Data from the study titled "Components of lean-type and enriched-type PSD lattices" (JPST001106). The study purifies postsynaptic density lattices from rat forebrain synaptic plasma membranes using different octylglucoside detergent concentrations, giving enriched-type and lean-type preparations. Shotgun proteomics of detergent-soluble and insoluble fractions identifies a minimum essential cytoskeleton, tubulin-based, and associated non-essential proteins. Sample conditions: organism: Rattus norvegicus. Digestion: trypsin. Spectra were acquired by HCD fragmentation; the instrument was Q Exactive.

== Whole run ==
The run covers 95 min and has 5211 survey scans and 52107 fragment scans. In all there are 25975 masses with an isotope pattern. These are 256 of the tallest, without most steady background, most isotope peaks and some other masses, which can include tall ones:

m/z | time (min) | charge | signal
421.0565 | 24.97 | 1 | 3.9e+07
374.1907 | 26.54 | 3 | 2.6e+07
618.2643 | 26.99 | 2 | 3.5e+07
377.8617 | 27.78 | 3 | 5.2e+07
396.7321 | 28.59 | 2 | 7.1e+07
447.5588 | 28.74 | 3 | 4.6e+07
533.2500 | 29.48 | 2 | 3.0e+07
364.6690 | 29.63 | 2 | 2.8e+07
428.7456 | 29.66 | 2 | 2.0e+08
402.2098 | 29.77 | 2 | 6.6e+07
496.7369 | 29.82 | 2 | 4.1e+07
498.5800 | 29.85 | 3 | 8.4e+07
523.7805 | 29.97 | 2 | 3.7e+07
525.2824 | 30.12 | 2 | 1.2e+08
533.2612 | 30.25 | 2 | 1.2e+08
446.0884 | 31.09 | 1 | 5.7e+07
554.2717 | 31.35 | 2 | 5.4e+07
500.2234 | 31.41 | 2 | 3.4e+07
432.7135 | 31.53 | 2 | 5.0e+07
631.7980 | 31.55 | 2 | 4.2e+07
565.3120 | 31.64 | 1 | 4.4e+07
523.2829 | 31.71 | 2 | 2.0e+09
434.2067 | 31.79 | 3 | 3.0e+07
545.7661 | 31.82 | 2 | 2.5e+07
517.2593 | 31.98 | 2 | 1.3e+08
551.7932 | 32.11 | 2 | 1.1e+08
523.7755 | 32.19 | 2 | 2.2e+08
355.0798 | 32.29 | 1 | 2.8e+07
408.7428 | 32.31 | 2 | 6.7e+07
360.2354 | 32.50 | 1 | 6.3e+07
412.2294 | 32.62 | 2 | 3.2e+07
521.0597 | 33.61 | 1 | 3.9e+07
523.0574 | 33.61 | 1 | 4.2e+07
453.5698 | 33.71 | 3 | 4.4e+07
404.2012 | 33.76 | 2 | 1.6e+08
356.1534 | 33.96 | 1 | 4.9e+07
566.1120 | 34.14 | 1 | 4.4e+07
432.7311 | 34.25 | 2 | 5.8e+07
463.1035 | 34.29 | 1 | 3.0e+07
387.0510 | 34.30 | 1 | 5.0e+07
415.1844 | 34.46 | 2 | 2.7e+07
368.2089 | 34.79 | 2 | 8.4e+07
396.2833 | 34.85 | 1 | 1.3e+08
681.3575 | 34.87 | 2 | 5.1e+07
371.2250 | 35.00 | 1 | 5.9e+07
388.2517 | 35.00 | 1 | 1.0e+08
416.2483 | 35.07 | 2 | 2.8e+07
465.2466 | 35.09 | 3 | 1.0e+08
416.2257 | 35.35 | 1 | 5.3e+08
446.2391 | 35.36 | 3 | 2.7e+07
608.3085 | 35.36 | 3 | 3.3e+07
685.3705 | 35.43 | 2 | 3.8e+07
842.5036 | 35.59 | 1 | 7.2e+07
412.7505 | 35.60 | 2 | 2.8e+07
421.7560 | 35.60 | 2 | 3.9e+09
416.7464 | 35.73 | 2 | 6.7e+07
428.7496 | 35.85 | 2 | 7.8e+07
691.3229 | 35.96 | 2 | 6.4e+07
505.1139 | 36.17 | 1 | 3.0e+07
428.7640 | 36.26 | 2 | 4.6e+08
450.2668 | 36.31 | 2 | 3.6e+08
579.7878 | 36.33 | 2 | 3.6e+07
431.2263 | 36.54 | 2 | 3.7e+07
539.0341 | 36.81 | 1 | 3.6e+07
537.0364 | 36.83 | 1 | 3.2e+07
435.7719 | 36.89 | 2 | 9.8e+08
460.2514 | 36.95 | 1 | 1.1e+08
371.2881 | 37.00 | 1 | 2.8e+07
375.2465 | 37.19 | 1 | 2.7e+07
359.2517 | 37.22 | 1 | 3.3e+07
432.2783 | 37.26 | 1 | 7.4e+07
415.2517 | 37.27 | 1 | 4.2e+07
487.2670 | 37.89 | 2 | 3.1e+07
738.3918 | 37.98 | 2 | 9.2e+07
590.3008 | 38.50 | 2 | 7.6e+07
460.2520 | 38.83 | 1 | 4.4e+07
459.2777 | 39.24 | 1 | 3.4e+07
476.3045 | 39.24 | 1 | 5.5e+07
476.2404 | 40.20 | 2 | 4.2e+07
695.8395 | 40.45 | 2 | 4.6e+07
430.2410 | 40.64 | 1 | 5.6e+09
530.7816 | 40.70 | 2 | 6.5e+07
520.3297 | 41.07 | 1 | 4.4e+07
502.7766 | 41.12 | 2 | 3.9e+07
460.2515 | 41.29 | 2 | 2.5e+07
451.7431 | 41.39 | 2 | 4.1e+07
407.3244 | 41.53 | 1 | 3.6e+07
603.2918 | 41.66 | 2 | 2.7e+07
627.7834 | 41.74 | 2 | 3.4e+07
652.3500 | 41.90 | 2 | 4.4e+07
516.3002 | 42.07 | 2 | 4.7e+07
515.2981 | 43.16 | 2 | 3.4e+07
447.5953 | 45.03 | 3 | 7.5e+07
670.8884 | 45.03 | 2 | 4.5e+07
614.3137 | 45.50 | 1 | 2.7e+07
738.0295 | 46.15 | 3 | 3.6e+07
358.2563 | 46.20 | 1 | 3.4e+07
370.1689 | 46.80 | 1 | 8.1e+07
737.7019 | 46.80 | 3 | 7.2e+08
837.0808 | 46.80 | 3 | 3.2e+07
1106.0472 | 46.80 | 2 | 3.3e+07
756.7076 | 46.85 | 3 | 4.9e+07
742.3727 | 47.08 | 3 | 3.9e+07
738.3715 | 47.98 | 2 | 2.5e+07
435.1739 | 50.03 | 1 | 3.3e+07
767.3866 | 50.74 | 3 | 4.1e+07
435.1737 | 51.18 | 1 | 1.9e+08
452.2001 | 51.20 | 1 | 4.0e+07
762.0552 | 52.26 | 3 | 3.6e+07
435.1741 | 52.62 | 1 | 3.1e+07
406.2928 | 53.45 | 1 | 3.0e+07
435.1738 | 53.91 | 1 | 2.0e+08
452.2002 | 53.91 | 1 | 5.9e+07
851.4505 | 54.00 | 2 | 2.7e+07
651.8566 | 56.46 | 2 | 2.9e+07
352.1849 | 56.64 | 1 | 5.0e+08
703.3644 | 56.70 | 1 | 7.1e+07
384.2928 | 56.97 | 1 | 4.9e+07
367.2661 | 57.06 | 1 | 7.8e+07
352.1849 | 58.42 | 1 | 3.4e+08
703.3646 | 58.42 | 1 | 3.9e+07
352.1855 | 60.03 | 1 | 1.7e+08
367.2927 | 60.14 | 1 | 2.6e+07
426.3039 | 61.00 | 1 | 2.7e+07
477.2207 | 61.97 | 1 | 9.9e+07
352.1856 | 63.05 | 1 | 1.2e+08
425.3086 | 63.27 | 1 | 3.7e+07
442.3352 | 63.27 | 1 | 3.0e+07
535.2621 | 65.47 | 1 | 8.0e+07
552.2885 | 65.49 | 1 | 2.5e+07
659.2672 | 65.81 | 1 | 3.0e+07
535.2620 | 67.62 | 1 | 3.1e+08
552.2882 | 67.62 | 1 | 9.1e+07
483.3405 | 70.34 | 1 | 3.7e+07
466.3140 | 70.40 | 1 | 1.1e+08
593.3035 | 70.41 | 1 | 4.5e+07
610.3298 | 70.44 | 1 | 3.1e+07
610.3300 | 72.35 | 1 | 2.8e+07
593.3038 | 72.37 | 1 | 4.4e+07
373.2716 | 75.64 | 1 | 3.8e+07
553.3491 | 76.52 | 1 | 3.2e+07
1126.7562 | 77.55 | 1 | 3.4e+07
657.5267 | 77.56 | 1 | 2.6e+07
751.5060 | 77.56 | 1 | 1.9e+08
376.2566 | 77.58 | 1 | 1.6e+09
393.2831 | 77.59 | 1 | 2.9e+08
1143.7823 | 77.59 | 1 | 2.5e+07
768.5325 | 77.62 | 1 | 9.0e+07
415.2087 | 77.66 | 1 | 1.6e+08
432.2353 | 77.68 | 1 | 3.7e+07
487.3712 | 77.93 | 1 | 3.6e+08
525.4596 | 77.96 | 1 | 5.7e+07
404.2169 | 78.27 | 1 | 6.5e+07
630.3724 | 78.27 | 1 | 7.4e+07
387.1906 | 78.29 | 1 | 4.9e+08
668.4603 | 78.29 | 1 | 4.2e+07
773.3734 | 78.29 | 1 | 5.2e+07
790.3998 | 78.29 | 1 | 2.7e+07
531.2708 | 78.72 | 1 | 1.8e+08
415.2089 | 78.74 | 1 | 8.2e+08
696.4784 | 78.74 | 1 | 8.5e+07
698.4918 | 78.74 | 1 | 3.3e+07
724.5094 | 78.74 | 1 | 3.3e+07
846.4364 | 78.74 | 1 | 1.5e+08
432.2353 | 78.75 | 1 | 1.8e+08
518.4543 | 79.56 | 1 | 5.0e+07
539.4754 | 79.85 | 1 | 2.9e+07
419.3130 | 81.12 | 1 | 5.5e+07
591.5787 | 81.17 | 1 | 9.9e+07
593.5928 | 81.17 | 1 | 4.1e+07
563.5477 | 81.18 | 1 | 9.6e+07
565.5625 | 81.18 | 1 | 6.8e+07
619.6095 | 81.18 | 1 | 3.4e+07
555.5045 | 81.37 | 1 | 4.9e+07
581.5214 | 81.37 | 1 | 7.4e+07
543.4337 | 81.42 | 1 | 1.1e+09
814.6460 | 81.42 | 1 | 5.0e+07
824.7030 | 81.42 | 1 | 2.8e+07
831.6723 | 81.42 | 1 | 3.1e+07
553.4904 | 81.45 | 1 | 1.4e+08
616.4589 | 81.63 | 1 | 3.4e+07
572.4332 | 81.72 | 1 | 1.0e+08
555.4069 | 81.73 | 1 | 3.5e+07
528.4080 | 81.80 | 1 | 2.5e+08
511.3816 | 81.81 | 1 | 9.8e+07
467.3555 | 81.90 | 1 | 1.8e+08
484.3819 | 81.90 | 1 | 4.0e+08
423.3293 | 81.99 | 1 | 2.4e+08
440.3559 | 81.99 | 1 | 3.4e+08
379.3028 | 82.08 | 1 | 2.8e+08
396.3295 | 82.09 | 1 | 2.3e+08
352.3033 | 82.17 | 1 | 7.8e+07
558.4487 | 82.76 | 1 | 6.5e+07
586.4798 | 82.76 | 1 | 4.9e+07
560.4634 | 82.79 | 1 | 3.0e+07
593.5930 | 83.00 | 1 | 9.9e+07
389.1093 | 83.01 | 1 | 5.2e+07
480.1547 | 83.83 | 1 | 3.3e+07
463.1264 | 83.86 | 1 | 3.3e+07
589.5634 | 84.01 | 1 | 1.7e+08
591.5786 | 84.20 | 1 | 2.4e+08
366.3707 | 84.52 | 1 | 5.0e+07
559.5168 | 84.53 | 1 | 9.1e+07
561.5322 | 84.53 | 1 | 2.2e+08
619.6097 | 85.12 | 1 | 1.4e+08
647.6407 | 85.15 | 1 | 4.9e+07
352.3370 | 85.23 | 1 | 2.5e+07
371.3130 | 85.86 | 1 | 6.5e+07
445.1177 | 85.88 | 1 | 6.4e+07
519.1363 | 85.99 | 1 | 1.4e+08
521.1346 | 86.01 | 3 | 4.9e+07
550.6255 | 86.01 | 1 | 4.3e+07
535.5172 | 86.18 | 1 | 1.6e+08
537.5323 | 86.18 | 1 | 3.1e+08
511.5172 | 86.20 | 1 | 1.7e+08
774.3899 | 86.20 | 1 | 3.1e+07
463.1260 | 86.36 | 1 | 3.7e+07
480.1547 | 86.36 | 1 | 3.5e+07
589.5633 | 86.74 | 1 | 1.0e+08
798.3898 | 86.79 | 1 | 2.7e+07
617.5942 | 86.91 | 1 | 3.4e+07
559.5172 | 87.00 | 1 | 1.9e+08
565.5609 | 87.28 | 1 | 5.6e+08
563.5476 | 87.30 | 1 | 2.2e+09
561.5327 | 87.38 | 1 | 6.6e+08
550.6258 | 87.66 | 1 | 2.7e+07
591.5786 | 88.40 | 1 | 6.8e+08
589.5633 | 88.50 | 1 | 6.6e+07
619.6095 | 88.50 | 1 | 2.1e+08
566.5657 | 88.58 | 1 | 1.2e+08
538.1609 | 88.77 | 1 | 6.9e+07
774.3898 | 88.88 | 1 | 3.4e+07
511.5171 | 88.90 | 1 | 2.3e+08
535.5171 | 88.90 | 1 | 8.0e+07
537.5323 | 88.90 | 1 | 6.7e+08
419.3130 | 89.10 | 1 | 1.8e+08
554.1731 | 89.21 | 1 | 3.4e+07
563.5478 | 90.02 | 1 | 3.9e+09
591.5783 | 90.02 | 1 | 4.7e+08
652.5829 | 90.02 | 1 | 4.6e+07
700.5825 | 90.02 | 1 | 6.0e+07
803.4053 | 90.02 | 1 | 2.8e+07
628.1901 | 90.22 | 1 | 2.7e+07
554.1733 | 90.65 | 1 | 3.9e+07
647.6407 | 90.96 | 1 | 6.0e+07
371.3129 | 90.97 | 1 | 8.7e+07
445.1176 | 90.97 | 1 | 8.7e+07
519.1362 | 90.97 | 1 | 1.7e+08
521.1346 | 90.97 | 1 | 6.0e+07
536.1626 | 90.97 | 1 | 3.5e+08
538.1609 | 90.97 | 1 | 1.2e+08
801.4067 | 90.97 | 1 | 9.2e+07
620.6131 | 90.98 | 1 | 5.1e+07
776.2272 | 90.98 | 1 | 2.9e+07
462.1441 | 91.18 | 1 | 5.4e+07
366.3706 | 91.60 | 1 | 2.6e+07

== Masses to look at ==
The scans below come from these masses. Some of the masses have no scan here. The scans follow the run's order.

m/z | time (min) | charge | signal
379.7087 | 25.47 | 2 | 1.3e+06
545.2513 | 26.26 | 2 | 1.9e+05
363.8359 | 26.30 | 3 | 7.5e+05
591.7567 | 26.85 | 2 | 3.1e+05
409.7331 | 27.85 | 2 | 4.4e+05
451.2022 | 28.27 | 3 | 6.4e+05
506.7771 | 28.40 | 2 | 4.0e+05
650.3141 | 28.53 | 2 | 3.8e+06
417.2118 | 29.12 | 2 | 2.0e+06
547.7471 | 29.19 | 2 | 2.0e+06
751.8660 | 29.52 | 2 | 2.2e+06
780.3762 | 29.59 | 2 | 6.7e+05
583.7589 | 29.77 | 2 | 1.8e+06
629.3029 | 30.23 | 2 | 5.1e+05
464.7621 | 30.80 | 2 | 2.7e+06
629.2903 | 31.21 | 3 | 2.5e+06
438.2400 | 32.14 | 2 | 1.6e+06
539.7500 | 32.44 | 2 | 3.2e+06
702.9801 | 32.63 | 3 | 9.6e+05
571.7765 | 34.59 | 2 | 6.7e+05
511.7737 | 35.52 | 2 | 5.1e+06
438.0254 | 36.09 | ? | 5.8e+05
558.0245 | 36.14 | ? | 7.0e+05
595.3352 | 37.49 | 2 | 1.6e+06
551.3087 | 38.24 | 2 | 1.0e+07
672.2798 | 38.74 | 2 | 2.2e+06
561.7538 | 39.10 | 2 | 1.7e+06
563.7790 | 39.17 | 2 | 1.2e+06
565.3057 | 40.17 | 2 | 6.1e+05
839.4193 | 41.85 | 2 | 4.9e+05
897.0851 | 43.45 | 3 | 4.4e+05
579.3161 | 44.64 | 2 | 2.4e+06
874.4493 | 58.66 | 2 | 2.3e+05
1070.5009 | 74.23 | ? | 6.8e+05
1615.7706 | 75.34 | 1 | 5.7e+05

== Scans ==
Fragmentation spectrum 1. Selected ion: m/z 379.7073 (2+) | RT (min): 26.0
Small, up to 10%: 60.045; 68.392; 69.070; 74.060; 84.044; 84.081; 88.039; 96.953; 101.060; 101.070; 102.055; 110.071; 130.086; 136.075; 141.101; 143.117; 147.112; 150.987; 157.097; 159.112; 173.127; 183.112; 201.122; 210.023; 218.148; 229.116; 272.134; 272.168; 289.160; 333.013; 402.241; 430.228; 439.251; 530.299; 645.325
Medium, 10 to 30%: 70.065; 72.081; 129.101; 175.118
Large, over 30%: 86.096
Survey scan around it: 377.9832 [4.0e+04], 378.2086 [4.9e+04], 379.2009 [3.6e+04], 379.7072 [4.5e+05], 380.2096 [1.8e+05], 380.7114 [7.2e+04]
Peak annotations: [(86.096, "Imm-L/I"), (175.118, "y1"), (530.299, "y5"), (201.122, "a2"), (645.325, "y6"), (229.116, "b2"), (88.039, "Imm-D"), (402.241, "y3"), (272.134, "y2-17"), (289.160, "y2")]
Call: LDGALNR, probability 0.45 or LDGAINR, probability 0.45
Leucine and isoleucine cannot be told apart here.

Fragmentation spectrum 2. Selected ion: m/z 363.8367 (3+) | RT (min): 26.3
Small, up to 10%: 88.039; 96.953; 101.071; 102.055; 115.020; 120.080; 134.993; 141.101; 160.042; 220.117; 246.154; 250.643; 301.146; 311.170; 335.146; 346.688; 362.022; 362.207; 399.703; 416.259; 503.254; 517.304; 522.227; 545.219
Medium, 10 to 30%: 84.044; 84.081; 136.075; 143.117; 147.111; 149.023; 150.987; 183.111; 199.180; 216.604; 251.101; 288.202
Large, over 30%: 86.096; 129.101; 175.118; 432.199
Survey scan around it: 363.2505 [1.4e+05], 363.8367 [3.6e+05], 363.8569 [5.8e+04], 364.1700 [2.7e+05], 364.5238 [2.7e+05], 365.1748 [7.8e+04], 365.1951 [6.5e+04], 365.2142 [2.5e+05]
Peak annotations: [(86.096, "Imm-L/I"), (432.199, "y3"), (175.118, "y1"), (84.081, "Imm-K-17"), (84.044, "Imm-E-18"), (216.604, "y3^2"), (102.055, "Imm-E"), (88.039, "Imm-D"), (545.219, "b5"), (335.146, "y2"), (301.146, "b3")]
Call: GKDDEIPC[Carbamidomethyl]R, probability 0.95

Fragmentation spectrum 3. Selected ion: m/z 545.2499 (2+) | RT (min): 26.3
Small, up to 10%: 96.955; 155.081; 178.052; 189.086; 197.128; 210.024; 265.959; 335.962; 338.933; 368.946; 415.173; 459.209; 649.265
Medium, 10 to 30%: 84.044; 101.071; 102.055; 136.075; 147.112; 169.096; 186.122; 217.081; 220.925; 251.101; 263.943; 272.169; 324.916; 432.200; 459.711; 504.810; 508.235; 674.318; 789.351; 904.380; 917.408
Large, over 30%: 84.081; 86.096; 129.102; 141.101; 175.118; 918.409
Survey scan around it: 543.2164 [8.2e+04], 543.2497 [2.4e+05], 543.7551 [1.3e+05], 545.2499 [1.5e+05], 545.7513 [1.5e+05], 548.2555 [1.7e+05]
Peak annotations: [(175.118, "y1"), (86.096, "Imm-L/I"), (84.081, "Imm-K-17"), (169.096, "b2-17"), (904.380, "y7"), (432.200, "y3"), (102.055, "Imm-E"), (186.122, "b2"), (84.044, "Imm-E-18"), (789.351, "y6"), (415.173, "y3-17")]
Call: GKDDEIPC[Carbamidomethyl]R, probability 0.99

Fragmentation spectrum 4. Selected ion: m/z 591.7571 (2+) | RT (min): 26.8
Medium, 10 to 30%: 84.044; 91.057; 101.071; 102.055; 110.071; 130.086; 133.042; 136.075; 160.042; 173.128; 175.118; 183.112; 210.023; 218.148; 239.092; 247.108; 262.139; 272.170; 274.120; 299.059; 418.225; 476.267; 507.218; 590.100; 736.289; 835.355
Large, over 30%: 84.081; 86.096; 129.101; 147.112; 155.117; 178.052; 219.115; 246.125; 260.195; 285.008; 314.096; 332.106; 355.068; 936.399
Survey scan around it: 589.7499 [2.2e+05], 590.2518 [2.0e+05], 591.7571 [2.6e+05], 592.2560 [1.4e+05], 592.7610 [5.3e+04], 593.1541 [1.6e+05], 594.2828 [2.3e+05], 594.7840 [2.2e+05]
Peak annotations: [(219.115, "a2"), (129.101, "y1-18"), (147.112, "y1"), (84.081, "Imm-K-17"), (936.399, "y8"), (102.055, "Imm-E"), (130.086, "y1-17"), (736.289, "y6"), (247.108, "b2"), (133.042, "Imm-C(cam)"), (835.355, "y7"), (84.044, "Imm-E-18"), (507.218, "y4"), (183.112, "b2-64"), (218.148, "y2")]
Call: M[Oxidation]VTVNDC[Carbamidomethyl]EAK, probability 0.99

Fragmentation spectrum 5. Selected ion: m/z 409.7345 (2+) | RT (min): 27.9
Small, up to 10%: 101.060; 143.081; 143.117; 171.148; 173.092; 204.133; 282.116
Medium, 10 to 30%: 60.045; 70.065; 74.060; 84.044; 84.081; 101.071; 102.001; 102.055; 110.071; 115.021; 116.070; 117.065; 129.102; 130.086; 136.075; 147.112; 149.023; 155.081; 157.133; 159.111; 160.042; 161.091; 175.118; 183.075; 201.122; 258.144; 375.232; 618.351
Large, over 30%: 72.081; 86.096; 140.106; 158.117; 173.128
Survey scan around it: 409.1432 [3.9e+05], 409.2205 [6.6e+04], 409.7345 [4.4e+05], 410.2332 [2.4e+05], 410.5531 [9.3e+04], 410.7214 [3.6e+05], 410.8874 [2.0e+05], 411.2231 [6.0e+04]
Peak annotations: [(173.128, "a2"), (86.096, "Imm-L/I"), (129.102, "y1-18"), (101.071, "Imm-Q"), (84.044, "Imm-E-18"), (102.055, "Imm-E"), (147.112, "y1"), (84.081, "Imm-K-17"), (201.122, "b2"), (60.045, "a1"), (258.144, "y2-17"), (130.086, "y1-17"), (74.060, "Imm-T"), (618.351, "y5")]
Call: SIETIQK, probability 0.70 or something unlisted, probability 0.30

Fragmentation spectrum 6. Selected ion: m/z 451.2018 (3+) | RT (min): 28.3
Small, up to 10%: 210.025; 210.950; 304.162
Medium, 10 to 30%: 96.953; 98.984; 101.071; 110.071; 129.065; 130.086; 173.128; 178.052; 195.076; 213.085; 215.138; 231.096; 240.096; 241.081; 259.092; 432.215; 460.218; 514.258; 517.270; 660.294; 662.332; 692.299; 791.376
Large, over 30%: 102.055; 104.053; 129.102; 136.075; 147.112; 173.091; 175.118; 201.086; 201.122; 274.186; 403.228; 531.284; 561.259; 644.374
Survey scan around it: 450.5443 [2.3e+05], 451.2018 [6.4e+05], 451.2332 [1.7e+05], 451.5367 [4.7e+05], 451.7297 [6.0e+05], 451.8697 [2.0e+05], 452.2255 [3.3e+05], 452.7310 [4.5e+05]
Peak annotations: [(175.118, "y1"), (104.053, "Imm-M"), (102.055, "Imm-E"), (561.259, "y4"), (173.091, "a2"), (201.086, "b2"), (432.215, "y3"), (101.071, "Imm-Q"), (692.299, "y5"), (460.218, "b4"), (660.294, "b6"), (304.162, "y2")]
Call: AEKMEAMEQER, probability 0.99

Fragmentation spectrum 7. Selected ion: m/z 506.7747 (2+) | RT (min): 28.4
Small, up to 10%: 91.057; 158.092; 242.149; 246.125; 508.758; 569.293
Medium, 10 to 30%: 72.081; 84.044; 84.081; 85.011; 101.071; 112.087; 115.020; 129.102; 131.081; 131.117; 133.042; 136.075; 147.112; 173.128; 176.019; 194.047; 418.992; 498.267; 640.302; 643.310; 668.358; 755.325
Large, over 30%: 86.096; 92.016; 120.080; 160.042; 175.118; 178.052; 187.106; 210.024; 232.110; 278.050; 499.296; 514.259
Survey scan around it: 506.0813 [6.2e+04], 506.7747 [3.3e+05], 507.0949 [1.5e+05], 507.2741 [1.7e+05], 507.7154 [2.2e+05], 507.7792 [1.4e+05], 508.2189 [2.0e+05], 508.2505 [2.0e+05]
Peak annotations: [(86.096, "Imm-L/I"), (499.296, "y4"), (514.259, "b4"), (175.118, "y1"), (72.081, "Imm-V"), (101.071, "Imm-Q"), (84.044, "Imm-E-18"), (498.267, "parent-17^2"), (112.087, "Imm-R-17"), (158.092, "y1-17")]
Call: RLEDPVQR, probability 0.85 or something unlisted, probability 0.15

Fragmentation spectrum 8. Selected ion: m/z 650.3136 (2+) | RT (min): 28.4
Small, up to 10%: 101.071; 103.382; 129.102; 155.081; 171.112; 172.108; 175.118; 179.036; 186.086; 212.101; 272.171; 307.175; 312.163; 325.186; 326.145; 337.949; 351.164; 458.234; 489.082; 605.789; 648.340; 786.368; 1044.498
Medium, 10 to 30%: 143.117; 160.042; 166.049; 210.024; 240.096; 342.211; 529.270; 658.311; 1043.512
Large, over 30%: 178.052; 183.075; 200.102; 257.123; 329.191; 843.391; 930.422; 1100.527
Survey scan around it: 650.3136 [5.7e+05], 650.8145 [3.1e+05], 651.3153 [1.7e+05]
Peak annotations: [(930.422, "y9"), (257.123, "b3"), (1100.527, "y11"), (200.102, "b2"), (183.075, "b2-17"), (329.191, "y3"), (843.391, "y8"), (658.311, "y6"), (529.270, "y5"), (143.117, "int GL-28"), (240.096, "b3-17"), (1043.512, "y10"), (175.118, "y1"), (786.368, "y7"), (101.071, "Imm-Q"), (605.789, "y12-18^2"), (458.234, "y4"), (171.112, "int GL"), (172.108, "a2"), (272.171, "y2"), (155.081, "int GP"), (186.086, "int QG"), (312.163, "y3-17")]
Call: AQGLSGQEAEGPR, probability 0.99

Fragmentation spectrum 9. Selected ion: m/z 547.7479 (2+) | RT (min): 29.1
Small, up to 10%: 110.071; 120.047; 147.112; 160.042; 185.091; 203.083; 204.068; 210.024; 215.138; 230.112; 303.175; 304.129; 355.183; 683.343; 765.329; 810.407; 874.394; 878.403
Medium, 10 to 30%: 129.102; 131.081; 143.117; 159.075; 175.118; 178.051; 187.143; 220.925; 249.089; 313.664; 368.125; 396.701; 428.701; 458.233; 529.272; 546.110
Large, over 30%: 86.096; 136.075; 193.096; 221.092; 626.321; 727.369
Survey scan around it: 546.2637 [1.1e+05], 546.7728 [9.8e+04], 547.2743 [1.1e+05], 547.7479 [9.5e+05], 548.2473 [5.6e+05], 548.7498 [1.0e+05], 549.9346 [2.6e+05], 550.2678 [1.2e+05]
Peak annotations: [(626.321, "y6"), (193.096, "a2"), (221.092, "b2"), (727.369, "y7"), (136.075, "Imm-Y"), (175.118, "y1"), (458.233, "y4"), (249.089, "int M[Oxidation]T"), (368.125, "b3"), (529.272, "y5"), (313.664, "y6^2"), (428.701, "y8-18^2"), (304.129, "b3-64"), (810.407, "y8-64"), (874.394, "y8"), (203.083, "b2-18"), (355.183, "y7-18^2")]
Call: GYM[Oxidation]TPAGPER, probability 0.99

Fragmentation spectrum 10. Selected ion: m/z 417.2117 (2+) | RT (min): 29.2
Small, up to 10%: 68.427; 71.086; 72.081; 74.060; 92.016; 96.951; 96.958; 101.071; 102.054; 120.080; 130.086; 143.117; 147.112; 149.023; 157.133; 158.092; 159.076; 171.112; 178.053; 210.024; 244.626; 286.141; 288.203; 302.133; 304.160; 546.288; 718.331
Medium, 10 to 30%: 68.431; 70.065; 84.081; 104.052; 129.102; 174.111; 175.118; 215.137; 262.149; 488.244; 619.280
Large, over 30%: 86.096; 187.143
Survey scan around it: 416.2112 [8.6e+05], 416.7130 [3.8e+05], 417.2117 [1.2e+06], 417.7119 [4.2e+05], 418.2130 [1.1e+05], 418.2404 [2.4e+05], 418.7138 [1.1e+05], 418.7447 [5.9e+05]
Peak annotations: [(86.096, "Imm-L/I"), (187.143, "a2"), (215.137, "b2"), (488.244, "y4"), (175.118, "y1"), (619.280, "y5"), (262.149, "y2"), (70.065, "Imm-P"), (104.052, "Imm-M"), (244.626, "y4^2"), (74.060, "a1"), (158.092, "y1-17"), (102.054, "Imm-E")]
Call: TIMPESR, probability 0.95

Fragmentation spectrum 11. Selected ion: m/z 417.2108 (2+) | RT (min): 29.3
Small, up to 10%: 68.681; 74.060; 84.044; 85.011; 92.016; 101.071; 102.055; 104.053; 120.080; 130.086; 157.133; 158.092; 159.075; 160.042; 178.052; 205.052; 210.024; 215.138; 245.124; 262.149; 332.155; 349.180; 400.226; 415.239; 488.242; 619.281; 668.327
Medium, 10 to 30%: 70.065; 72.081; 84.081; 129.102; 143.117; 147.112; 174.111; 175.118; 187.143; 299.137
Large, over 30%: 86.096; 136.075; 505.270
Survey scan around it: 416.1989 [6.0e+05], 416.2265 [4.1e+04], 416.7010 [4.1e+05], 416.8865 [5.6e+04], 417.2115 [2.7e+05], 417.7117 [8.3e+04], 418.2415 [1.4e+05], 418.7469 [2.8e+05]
The same precursor as scan 10 and at about the same time. Recurring here: that scan's b2, y1, y2, y4 and y5.
Peak annotations: [(86.096, "Imm-L/I"), (187.143, "a2"), (175.118, "y1"), (70.065, "Imm-P"), (215.138, "b2"), (488.242, "y4"), (262.149, "y2"), (74.060, "a1"), (619.281, "y5"), (84.044, "Imm-E-18"), (102.055, "Imm-E"), (104.053, "Imm-M"), (158.092, "y1-17"), (245.124, "y2-17")]
Call: TIMPESR, probability 0.90

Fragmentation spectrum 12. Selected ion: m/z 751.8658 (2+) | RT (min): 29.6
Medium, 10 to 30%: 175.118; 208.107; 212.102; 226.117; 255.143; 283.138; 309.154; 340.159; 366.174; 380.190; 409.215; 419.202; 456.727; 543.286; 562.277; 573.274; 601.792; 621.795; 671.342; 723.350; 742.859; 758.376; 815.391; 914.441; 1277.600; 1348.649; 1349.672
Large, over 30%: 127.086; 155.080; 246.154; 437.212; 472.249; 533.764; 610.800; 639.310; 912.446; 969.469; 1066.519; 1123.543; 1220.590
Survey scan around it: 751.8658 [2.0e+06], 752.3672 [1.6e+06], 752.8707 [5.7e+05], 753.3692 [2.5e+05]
Peak annotations: [(610.800, "y14^2"), (533.764, "y12^2"), (1066.519, "y12"), (912.446, "y10"), (246.154, "y2"), (639.310, "y15^2"), (127.086, "a2"), (155.080, "b2"), (472.249, "y4"), (1220.590, "y14"), (1123.543, "y13"), (437.212, "b6"), (969.469, "y11"), (283.138, "b4"), (419.202, "b6-18"), (456.727, "y10^2"), (671.342, "y7"), (1348.649, "y16"), (562.277, "y13^2"), (742.859, "parent-18^2"), (212.102, "int GPG"), (309.154, "int GPGP"), (226.117, "b3"), (175.118, "y1"), (543.286, "y5"), (573.274, "b8-18"), (758.376, "y8"), (255.143, "a4"), (601.792, "y14-18^2"), (723.350, "y17^2"), (208.107, "b3-18"), (815.391, "y9"), (380.190, "b5"), (409.215, "a6")]
Call: GPAGPGPGPGSGAAPEAR, probability 0.99

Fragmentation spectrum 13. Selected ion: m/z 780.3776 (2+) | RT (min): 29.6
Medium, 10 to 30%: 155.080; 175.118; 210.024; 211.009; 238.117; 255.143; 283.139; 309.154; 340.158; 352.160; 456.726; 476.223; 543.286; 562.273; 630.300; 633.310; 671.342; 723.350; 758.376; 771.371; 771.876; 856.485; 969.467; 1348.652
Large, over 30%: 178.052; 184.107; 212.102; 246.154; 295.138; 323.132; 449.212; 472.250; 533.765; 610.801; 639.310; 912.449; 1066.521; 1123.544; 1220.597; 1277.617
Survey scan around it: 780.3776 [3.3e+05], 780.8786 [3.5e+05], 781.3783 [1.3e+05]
Against scan 12, the neutral mass is about 57.02 Da heavier. The peaks in common include that scan's y12^2, y13, y13^2, y14, y14^2, y15^2, y16 and y17^2. Moved by the same mass: scan 12's b2 to 212.102, b3 to 283.139, b4 to 340.158.
Peak annotations: [(610.801, "y14^2"), (1066.521, "y12"), (533.765, "y12^2"), (912.449, "y10"), (1220.597, "y14"), (212.102, "b2"), (639.310, "y15^2"), (246.154, "y2"), (472.250, "y4"), (1277.617, "y15"), (184.107, "a2"), (1123.544, "y13"), (969.467, "y11"), (175.118, "y1"), (1348.652, "y16"), (543.286, "y5"), (671.342, "y7"), (155.080, "int GP"), (771.876, "parent-18^2 M+1"), (758.376, "y8"), (340.158, "b4"), (309.154, "int GPGP"), (562.273, "y13^2"), (771.371, "parent-18^2"), (456.726, "y10^2"), (255.143, "a3"), (723.350, "y17^2"), (476.223, "b6-18"), (630.300, "b8-18"), (283.139, "b3")]
Call: [Carbamidomethyl]-GPAGPGPGPGSGAAPEAR, probability 0.65 or something unlisted, probability 0.35

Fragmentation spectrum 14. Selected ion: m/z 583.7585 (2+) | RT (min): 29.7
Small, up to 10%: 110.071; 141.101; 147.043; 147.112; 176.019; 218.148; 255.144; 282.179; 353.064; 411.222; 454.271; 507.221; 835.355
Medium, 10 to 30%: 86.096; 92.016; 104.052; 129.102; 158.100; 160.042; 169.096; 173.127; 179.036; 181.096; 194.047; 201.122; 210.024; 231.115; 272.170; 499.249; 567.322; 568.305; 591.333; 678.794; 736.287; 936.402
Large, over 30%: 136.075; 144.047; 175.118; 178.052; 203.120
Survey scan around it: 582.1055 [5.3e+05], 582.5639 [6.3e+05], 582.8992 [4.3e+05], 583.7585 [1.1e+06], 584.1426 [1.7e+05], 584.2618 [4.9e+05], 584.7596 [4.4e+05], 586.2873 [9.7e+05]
Compared with scan 4, this peptide measures about 16.00 Da lighter. Shared peaks include that scan's y1, y2, y4, y6, y7 and y8. Moved by the same mass: that scan's b2 to 231.115.
Peak annotations: [(203.120, "a2"), (104.052, "Imm-M"), (936.402, "y8"), (231.115, "b2"), (736.287, "y6"), (201.122, "y2-17"), (129.102, "y1-18"), (507.221, "y4"), (835.355, "y7"), (147.112, "y1"), (218.148, "y2")]
Call: MVTVNDC[Carbamidomethyl]EAK, probability 0.99

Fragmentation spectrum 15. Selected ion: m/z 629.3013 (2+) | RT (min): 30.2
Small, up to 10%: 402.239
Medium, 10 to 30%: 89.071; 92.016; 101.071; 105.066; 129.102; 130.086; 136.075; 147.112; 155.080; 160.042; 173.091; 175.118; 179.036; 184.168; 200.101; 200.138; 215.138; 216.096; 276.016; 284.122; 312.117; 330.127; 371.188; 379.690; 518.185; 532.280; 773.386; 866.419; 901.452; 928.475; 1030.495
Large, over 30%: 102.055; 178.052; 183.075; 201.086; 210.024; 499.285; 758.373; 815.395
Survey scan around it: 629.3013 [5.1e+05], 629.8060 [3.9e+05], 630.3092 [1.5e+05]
Peak annotations: [(815.395, "y8"), (758.373, "y7"), (183.075, "b2-18"), (102.055, "a1"), (201.086, "b2"), (175.118, "y1"), (330.127, "b3"), (928.475, "y9"), (312.117, "b3-18"), (155.080, "int GP"), (173.091, "a2"), (379.690, "y7^2"), (216.096, "int NT"), (371.188, "int AELG"), (284.122, "int GPE"), (532.280, "y5")]
Call: EAELGPENTAAR, probability 0.99

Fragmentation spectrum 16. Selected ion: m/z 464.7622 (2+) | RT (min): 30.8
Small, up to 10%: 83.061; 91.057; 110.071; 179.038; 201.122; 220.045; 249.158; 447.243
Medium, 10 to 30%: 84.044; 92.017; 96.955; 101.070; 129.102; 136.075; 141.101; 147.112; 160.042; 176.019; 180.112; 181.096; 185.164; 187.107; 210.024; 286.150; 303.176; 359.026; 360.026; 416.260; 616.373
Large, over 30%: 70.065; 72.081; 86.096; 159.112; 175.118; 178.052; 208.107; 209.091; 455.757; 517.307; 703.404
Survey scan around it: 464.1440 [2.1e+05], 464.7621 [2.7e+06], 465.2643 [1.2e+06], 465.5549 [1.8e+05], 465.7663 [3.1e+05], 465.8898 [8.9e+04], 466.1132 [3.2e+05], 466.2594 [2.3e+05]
Peak annotations: [(455.757, "parent-18^2"), (517.307, "y4"), (159.112, "int SV-28"), (208.107, "b2-18"), (703.404, "y6"), (86.096, "Imm-L/I"), (175.118, "y1"), (209.091, "b2-17"), (72.081, "Imm-V"), (70.065, "Imm-P"), (416.260, "y3"), (101.070, "a1"), (303.176, "y2"), (84.044, "Imm-Q-17"), (286.150, "y2-17"), (187.107, "int SV"), (616.373, "y5"), (201.122, "int VT")]
Call: QPSVTLQR, probability 0.99

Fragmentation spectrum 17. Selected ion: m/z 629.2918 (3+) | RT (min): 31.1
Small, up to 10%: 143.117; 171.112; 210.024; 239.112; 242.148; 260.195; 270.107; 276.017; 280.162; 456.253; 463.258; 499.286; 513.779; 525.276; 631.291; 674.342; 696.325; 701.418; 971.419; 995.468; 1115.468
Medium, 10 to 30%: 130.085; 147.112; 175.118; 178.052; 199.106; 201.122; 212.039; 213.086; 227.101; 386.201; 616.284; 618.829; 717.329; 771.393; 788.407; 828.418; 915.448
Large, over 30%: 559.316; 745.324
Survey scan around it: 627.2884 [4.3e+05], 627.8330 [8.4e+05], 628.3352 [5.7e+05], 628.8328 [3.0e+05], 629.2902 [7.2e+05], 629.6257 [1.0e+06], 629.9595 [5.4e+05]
Peak annotations: [(559.316, "y5"), (745.324, "b6"), (915.448, "y9"), (227.101, "int EP"), (717.329, "a6"), (771.393, "y7"), (213.086, "int PD"), (616.284, "b5"), (201.122, "int TV"), (828.418, "y8"), (386.201, "y7^2"), (175.118, "y1"), (199.106, "int EP-28"), (971.419, "b8"), (280.162, "y5^2"), (674.342, "y6"), (1115.468, "b10"), (270.107, "int GPD"), (456.253, "b4")]
Call: LRDAC[Carbamidomethyl]EPESGPDPSTVR, probability 0.99

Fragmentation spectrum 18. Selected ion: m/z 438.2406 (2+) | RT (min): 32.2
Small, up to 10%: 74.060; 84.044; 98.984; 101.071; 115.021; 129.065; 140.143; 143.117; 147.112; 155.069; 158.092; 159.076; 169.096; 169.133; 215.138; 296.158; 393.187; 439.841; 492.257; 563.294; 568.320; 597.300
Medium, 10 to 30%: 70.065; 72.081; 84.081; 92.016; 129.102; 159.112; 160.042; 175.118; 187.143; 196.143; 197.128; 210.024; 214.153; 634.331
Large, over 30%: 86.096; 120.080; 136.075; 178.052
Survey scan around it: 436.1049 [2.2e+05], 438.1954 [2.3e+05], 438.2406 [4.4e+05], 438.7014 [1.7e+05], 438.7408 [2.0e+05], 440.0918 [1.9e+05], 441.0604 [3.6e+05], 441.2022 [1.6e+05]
Peak annotations: [(86.096, "Imm-L/I"), (175.118, "y1"), (72.081, "Imm-V"), (634.331, "y6"), (214.153, "a2"), (101.071, "a1"), (492.257, "y4"), (563.294, "y5"), (393.187, "y3"), (84.044, "Imm-Q-17"), (158.092, "y1-17"), (296.158, "b3-17"), (597.300, "b6-17")]
Call: QIAAVMSR, probability 0.99

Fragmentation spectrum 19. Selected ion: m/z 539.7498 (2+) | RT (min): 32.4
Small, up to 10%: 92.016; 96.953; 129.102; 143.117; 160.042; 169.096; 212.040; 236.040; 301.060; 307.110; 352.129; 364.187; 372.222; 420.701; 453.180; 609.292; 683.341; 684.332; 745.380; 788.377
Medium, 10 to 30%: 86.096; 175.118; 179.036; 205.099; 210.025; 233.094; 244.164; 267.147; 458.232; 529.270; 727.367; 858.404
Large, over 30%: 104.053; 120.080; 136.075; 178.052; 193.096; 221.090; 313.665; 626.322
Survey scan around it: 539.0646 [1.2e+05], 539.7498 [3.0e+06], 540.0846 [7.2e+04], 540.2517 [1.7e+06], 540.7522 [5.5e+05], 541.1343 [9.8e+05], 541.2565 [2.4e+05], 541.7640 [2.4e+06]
Compared with scan 9, this peptide measures about 16.00 Da lighter. Shared peaks include scan 9's b2, y1, y4, y5, y6, y6^2 and y7. Moved by the same mass: that scan's b3 to 352.129, y8 to 858.404.
Peak annotations: [(626.322, "y6"), (104.053, "Imm-M"), (193.096, "a2"), (313.665, "y6^2"), (221.090, "b2"), (136.075, "Imm-Y"), (727.367, "y7"), (233.094, "int MT"), (175.118, "y1"), (858.404, "y8"), (529.270, "y5"), (458.232, "y4"), (205.099, "int MT-28"), (609.292, "y6-17"), (352.129, "b3"), (420.701, "y8-18^2"), (453.180, "b4"), (169.096, "int PA"), (364.187, "y7^2")]
Call: GYMTPAGPER, probability 0.99

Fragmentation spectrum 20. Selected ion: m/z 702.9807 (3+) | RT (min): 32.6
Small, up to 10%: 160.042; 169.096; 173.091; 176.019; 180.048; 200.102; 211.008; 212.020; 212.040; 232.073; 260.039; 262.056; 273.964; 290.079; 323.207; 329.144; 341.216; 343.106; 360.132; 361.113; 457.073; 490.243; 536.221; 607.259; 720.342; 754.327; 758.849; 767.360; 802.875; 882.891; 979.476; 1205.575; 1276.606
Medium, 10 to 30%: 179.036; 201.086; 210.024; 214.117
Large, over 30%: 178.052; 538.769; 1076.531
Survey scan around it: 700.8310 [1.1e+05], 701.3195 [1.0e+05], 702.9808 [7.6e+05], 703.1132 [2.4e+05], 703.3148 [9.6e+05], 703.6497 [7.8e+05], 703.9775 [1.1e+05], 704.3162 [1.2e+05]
Peak annotations: [(1076.531, "y9"), (538.769, "y9^2"), (214.117, "b3"), (979.476, "y8"), (802.875, "y14^2"), (882.891, "y15^2"), (329.144, "int AQE"), (360.132, "int C[Carbamidomethyl]AQ"), (1276.606, "y11"), (754.327, "y6"), (490.243, "y8^2"), (1205.575, "y10"), (323.207, "int PPK"), (361.113, "int AEC[Carbamidomethyl]"), (758.849, "y13-17^2"), (343.106, "int AEC[Carbamidomethyl]-18"), (767.360, "y13^2")]
Call: AAAEC[Carbamidomethyl]AQEAEPPKSEESFR, probability 0.99

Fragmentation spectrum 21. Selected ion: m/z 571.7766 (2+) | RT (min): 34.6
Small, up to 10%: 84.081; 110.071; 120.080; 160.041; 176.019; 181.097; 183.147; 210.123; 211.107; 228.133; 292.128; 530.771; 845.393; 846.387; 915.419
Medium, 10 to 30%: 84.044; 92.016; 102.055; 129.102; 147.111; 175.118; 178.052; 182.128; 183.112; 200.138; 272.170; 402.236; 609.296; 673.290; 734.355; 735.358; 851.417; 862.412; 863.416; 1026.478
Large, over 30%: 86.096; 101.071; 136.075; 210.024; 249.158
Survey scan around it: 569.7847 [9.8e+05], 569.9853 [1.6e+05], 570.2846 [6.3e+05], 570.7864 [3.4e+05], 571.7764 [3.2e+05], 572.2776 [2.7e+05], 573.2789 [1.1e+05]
Peak annotations: [(86.096, "Imm-L/I"), (136.075, "Imm-Y"), (101.071, "a1"), (175.118, "y1"), (84.044, "Imm-E-18"), (200.138, "a2"), (102.055, "Imm-E"), (673.290, "y5"), (609.296, "y5-64"), (211.107, "b2-17"), (210.123, "b2-18"), (915.419, "y7"), (228.133, "b2")]
Call: QVELSTM[Oxidation]YR, probability 0.90

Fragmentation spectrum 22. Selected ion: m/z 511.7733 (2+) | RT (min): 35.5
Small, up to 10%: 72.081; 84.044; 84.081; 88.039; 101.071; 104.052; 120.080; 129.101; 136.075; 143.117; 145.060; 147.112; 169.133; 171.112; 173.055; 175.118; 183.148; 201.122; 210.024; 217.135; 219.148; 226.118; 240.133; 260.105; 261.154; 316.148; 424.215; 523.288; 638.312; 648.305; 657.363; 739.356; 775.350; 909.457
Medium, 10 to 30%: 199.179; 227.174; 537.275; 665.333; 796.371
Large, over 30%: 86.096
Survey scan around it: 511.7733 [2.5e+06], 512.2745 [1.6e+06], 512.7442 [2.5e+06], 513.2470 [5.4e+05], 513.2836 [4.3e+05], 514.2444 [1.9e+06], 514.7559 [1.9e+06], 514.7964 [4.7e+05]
Peak annotations: [(86.096, "Imm-L/I"), (199.179, "a2"), (796.371, "y6"), (227.174, "b2"), (665.333, "y5"), (537.275, "y4"), (104.052, "Imm-M"), (175.118, "y1"), (909.457, "y7"), (136.075, "Imm-Y"), (260.105, "int MQ"), (101.071, "Imm-Q"), (648.305, "y5-17"), (84.044, "Imm-Q-17")]
Call: ILMQYQAR, probability 0.99

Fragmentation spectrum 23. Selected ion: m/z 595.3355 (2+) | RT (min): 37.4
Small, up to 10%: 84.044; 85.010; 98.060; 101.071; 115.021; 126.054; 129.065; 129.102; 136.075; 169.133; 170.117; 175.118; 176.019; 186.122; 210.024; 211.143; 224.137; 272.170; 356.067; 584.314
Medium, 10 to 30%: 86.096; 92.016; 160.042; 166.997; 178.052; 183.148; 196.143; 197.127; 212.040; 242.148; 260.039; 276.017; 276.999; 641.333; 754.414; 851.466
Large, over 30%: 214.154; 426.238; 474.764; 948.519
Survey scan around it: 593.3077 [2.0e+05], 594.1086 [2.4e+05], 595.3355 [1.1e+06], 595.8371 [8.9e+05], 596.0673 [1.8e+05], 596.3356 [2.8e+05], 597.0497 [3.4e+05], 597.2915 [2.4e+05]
Peak annotations: [(474.764, "y9^2"), (214.154, "a2"), (948.519, "y9"), (426.238, "y8^2"), (86.096, "Imm-L/I"), (851.466, "y8"), (641.333, "y6"), (754.414, "y7"), (183.148, "int LP-28"), (242.148, "b2"), (224.137, "b2-18"), (584.314, "y5"), (211.143, "int LP"), (84.044, "Imm-Q-17"), (175.118, "y1"), (101.071, "a1"), (272.170, "y2")]
Call: QLPPLGPTNPR, probability 0.99

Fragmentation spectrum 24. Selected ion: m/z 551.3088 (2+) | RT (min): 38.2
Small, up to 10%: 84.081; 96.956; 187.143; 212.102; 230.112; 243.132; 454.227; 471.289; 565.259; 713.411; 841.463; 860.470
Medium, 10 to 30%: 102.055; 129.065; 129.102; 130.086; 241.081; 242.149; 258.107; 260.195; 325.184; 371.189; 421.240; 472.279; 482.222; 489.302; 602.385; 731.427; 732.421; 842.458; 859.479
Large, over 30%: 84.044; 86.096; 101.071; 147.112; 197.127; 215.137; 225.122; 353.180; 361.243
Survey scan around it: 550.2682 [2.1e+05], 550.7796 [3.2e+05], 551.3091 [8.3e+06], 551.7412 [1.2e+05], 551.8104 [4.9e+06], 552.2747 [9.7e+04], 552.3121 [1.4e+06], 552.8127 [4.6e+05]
Peak annotations: [(215.137, "a2"), (101.071, "Imm-Q"), (86.096, "Imm-L/I"), (147.112, "y1"), (353.180, "b3-18"), (84.044, "Imm-E-18"), (361.243, "y3"), (225.122, "b2-18"), (731.427, "y6"), (602.385, "y5"), (489.302, "y4"), (421.240, "y7-18^2"), (842.458, "y7-17"), (258.107, "int QE"), (242.149, "int LQ"), (859.479, "y7"), (260.195, "y2"), (130.086, "y1-17"), (129.102, "y1-18"), (472.279, "y4-17"), (371.189, "b3"), (482.222, "b4-18"), (102.055, "a1"), (212.102, "int QT-18"), (243.132, "b2"), (230.112, "int QT"), (84.081, "Imm-K-17"), (841.463, "y7-18"), (471.289, "y4-18"), (713.411, "y6-18")]
Call: ELQELQTIK, probability 0.50 or ELQELQTLK, probability 0.50
Leucine and isoleucine cannot be told apart here.

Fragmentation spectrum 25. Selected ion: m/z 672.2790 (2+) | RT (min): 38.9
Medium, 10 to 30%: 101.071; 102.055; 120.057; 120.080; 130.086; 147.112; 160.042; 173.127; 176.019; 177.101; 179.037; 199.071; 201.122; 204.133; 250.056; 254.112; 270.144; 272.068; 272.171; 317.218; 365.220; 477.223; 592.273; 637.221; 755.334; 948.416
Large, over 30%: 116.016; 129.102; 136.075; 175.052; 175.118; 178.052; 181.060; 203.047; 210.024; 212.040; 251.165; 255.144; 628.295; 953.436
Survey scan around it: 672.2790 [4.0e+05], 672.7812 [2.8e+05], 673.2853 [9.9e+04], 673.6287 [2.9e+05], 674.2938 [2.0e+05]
Peak annotations: [(203.047, "b1"), (953.436, "y8"), (129.102, "y1-18"), (175.052, "a1"), (136.075, "Imm-Y"), (147.112, "y1"), (477.223, "y8^2"), (130.086, "y1-17"), (204.133, "y2"), (592.273, "y5"), (272.068, "b2-18"), (637.221, "int PTYC[Carbamidomethyl]D"), (317.218, "y3"), (755.334, "y6")]
Call: [Acetyl]-C[Carbamidomethyl]STPTYC[Carbamidomethyl]DLGK, probability 0.99

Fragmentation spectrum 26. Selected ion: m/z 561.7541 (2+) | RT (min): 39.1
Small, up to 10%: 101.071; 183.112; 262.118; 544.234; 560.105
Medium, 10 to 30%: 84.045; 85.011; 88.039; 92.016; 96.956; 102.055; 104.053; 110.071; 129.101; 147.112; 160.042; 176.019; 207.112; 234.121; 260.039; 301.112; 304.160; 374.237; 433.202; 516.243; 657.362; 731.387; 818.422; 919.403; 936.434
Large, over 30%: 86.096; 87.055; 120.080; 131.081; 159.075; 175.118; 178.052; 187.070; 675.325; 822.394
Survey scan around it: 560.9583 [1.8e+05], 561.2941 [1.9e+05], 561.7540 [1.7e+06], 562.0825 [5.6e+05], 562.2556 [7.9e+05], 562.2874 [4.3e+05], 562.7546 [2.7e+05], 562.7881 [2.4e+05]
Peak annotations: [(120.080, "Imm-F"), (159.075, "a2"), (675.325, "y5"), (87.055, "Imm-N"), (86.096, "Imm-L/I"), (187.070, "b2"), (175.118, "y1"), (822.394, "y6"), (301.112, "b3"), (304.160, "y2"), (88.039, "a1"), (234.121, "int NF-28"), (936.434, "y7"), (433.202, "y3"), (84.045, "Imm-E-18"), (919.403, "y7-17"), (102.055, "Imm-E"), (544.234, "b5-17"), (262.118, "int NF")]
Call: DANFLEEER, probability 0.99

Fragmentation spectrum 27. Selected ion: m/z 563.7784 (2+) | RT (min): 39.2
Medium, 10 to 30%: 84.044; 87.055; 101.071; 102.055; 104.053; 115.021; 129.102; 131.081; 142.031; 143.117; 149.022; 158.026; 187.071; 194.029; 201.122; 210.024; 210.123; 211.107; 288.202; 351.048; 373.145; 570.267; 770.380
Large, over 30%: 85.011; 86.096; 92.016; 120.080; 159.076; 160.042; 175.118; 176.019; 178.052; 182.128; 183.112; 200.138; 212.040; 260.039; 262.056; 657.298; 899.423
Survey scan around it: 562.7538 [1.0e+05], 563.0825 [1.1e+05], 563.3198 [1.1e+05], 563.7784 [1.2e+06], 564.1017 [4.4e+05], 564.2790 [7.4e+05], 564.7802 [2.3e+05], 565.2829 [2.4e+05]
Compared with scan 21, this peptide measures about 16.00 Da lighter. Shared peaks include that scan's y1. Moved by the same mass: that scan's y5 to 657.298, y7 to 899.423.
Peak annotations: [(86.096, "Imm-L/I"), (200.138, "a2"), (657.298, "y5"), (175.118, "y1"), (899.423, "y7"), (102.055, "Imm-E"), (84.044, "Imm-E-18"), (770.380, "y6"), (101.071, "a1"), (211.107, "b2-17"), (210.123, "b2-18"), (570.267, "y4"), (104.053, "Imm-M")]
Call: QVELSTMYR, probability 0.99

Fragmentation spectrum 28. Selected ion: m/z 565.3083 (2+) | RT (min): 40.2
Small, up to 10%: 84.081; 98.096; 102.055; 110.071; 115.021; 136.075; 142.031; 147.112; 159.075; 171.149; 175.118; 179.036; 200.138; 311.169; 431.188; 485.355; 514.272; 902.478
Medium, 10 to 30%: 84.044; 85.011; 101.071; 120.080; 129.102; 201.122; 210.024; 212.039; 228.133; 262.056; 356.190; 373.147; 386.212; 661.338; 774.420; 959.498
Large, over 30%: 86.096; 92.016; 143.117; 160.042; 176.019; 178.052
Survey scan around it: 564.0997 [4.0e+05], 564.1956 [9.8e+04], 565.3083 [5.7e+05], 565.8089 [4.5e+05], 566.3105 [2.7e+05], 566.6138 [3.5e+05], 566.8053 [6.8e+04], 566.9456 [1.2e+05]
Peak annotations: [(143.117, "a1"), (86.096, "Imm-L/I"), (959.498, "y9"), (661.338, "y6"), (356.190, "b3"), (774.420, "y7"), (228.133, "b2"), (101.071, "Imm-Q"), (386.212, "y4"), (120.080, "Imm-F"), (84.044, "Imm-Q-17"), (902.478, "y8"), (200.138, "a2"), (175.118, "y1"), (514.272, "y5")]
Call: [Carbamidomethyl]-LGQLFQGPGR, probability 0.45 or [Carbamidomethyl]-IGQLFQGPGR, probability 0.45 or something unlisted, probability 0.10
Leucine and isoleucine cannot be told apart here.

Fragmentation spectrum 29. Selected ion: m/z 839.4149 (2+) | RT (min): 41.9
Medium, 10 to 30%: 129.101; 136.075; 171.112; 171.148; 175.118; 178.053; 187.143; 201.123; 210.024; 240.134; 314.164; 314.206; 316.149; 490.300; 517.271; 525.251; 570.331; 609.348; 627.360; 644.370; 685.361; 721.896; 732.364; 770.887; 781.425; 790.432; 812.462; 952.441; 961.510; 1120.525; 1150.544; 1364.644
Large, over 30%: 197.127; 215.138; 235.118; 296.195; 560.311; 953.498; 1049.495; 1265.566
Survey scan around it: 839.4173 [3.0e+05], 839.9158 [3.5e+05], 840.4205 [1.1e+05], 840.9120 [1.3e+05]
Peak annotations: [(1049.495, "y10"), (296.195, "b3-18"), (197.127, "b2-18"), (560.311, "y5"), (1265.566, "y12"), (215.138, "b2"), (1150.544, "y11"), (187.143, "a2"), (732.364, "y7"), (952.441, "y9"), (201.123, "int TV"), (175.118, "y1"), (1364.644, "y13"), (314.206, "b3"), (136.075, "Imm-Y"), (525.251, "y10^2"), (316.149, "int VDT")]
Call: LTVVDTPGYGDAINSR, probability 0.90

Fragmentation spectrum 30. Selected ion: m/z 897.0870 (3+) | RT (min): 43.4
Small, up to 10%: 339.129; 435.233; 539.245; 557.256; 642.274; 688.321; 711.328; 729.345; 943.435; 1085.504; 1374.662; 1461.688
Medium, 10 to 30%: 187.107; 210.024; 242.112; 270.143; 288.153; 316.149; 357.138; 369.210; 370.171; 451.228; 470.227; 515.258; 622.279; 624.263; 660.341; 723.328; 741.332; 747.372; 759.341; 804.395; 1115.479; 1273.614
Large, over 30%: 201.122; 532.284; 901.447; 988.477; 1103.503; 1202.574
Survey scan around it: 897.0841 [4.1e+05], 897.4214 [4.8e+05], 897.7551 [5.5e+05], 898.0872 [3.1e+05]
Peak annotations: [(532.284, "y4"), (901.447, "y8"), (1103.503, "y10"), (988.477, "y9"), (1202.574, "y11"), (201.122, "b2"), (357.138, "int PGSD"), (1115.479, "b12"), (451.228, "y8^2"), (804.395, "y7"), (270.143, "b3-18"), (288.153, "b3"), (515.258, "y4-17"), (741.332, "b8-18"), (759.341, "b8"), (1273.614, "y12"), (242.112, "int PGS"), (187.107, "int VS"), (369.210, "b4-18"), (747.372, "y6"), (316.149, "int SVE"), (370.171, "int PGSQ"), (660.341, "y5"), (1461.688, "y14"), (435.233, "y3"), (1374.662, "y13"), (1085.504, "y10-18"), (557.256, "int PGSDLS")]
Call: TVSVEGDAPGSDLSTAVDSPGSQPPYR, probability 0.99

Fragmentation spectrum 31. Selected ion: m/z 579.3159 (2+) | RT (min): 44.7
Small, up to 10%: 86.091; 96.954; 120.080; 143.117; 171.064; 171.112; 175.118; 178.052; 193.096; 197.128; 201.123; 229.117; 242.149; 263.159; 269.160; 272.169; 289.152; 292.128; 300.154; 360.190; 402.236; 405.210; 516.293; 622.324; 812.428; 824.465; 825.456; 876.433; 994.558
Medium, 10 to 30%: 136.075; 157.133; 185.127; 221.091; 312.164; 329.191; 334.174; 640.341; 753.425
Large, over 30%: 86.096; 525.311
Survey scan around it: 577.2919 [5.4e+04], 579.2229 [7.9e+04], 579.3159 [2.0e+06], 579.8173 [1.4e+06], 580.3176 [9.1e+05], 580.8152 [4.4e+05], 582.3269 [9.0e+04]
Peak annotations: [(525.311, "y5"), (86.096, "Imm-L/I"), (136.075, "Imm-Y"), (221.091, "b2"), (329.191, "y3"), (334.174, "b3"), (185.127, "int LA"), (640.341, "y6"), (312.164, "y3-17"), (753.425, "y7"), (157.133, "int LA-28"), (175.118, "y1"), (824.465, "y8"), (242.149, "int GLA"), (405.210, "b4"), (193.096, "a2"), (171.112, "int GL"), (994.558, "y10"), (300.154, "int ALD"), (197.128, "int PV"), (229.117, "int LD"), (263.159, "y5^2"), (143.117, "int GL-28"), (201.123, "int LD-28"), (622.324, "y6-18")]
Call: YGLALDPVPGR, probability 0.99

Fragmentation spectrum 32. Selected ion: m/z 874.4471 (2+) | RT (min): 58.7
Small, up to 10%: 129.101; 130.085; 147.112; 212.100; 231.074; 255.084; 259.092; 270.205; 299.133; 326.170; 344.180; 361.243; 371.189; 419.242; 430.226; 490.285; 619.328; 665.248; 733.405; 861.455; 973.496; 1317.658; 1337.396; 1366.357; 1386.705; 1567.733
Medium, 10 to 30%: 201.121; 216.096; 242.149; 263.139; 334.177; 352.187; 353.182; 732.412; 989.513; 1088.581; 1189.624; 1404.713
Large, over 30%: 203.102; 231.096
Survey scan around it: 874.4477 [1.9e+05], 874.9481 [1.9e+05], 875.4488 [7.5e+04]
Peak annotations: [(231.096, "b2"), (203.102, "a2"), (989.513, "y8"), (1404.713, "y12"), (1189.624, "y10"), (1088.581, "y9"), (732.412, "y6"), (216.096, "int SQ"), (201.121, "int LS"), (353.182, "int QEL-18"), (344.180, "b3"), (326.170, "b3-18"), (490.285, "y4"), (147.112, "y1"), (361.243, "y3"), (371.189, "int QEL"), (619.328, "y5"), (430.226, "int LSQT"), (861.455, "y7"), (129.101, "y1-18"), (259.092, "int EE"), (130.085, "y1-17"), (1386.705, "y12-18")]
Call: TELSQTVQELEETLK, probability 0.99

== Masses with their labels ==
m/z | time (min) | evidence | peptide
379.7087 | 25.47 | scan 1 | LDGALNR (I or L uncertain)
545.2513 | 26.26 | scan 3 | GKDDEIPC[Carbamidomethyl]R
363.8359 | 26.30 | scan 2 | GKDDEIPC[Carbamidomethyl]R
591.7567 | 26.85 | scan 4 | M[Oxidation]VTVNDC[Carbamidomethyl]EAK
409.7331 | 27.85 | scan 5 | SIETIQK (uncertain)
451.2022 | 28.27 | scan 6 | AEKMEAMEQER
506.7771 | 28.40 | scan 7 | RLEDPVQR
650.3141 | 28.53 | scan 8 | AQGLSGQEAEGPR
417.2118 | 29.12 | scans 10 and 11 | TIMPESR
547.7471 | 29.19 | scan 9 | GYM[Oxidation]TPAGPER
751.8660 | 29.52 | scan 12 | GPAGPGPGPGSGAAPEAR
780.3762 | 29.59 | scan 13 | [Carbamidomethyl]-GPAGPGPGPGSGAAPEAR (uncertain)
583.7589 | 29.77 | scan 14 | MVTVNDC[Carbamidomethyl]EAK
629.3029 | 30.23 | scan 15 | EAELGPENTAAR
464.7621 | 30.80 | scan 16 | QPSVTLQR
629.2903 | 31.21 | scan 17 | LRDAC[Carbamidomethyl]EPESGPDPSTVR
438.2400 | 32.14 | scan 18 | QIAAVMSR
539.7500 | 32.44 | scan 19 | GYMTPAGPER
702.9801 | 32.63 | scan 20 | AAAEC[Carbamidomethyl]AQEAEPPKSEESFR
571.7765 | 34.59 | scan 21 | QVELSTM[Oxidation]YR
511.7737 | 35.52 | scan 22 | ILMQYQAR
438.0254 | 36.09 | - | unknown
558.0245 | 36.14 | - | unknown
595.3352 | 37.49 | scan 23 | QLPPLGPTNPR
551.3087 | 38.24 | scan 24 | ELQELQTIK (I or L uncertain)
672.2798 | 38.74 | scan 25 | [Acetyl]-C[Carbamidomethyl]STPTYC[Carbamidomethyl]DLGK
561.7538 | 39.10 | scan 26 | DANFLEEER
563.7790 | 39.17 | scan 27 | QVELSTMYR
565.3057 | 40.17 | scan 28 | [Carbamidomethyl]-LGQLFQGPGR (I or L uncertain)
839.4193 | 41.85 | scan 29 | LTVVDTPGYGDAINSR
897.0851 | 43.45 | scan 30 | TVSVEGDAPGSDLSTAVDSPGSQPPYR
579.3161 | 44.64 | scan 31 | YGLALDPVPGR
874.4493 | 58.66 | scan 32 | TELSQTVQELEETLK
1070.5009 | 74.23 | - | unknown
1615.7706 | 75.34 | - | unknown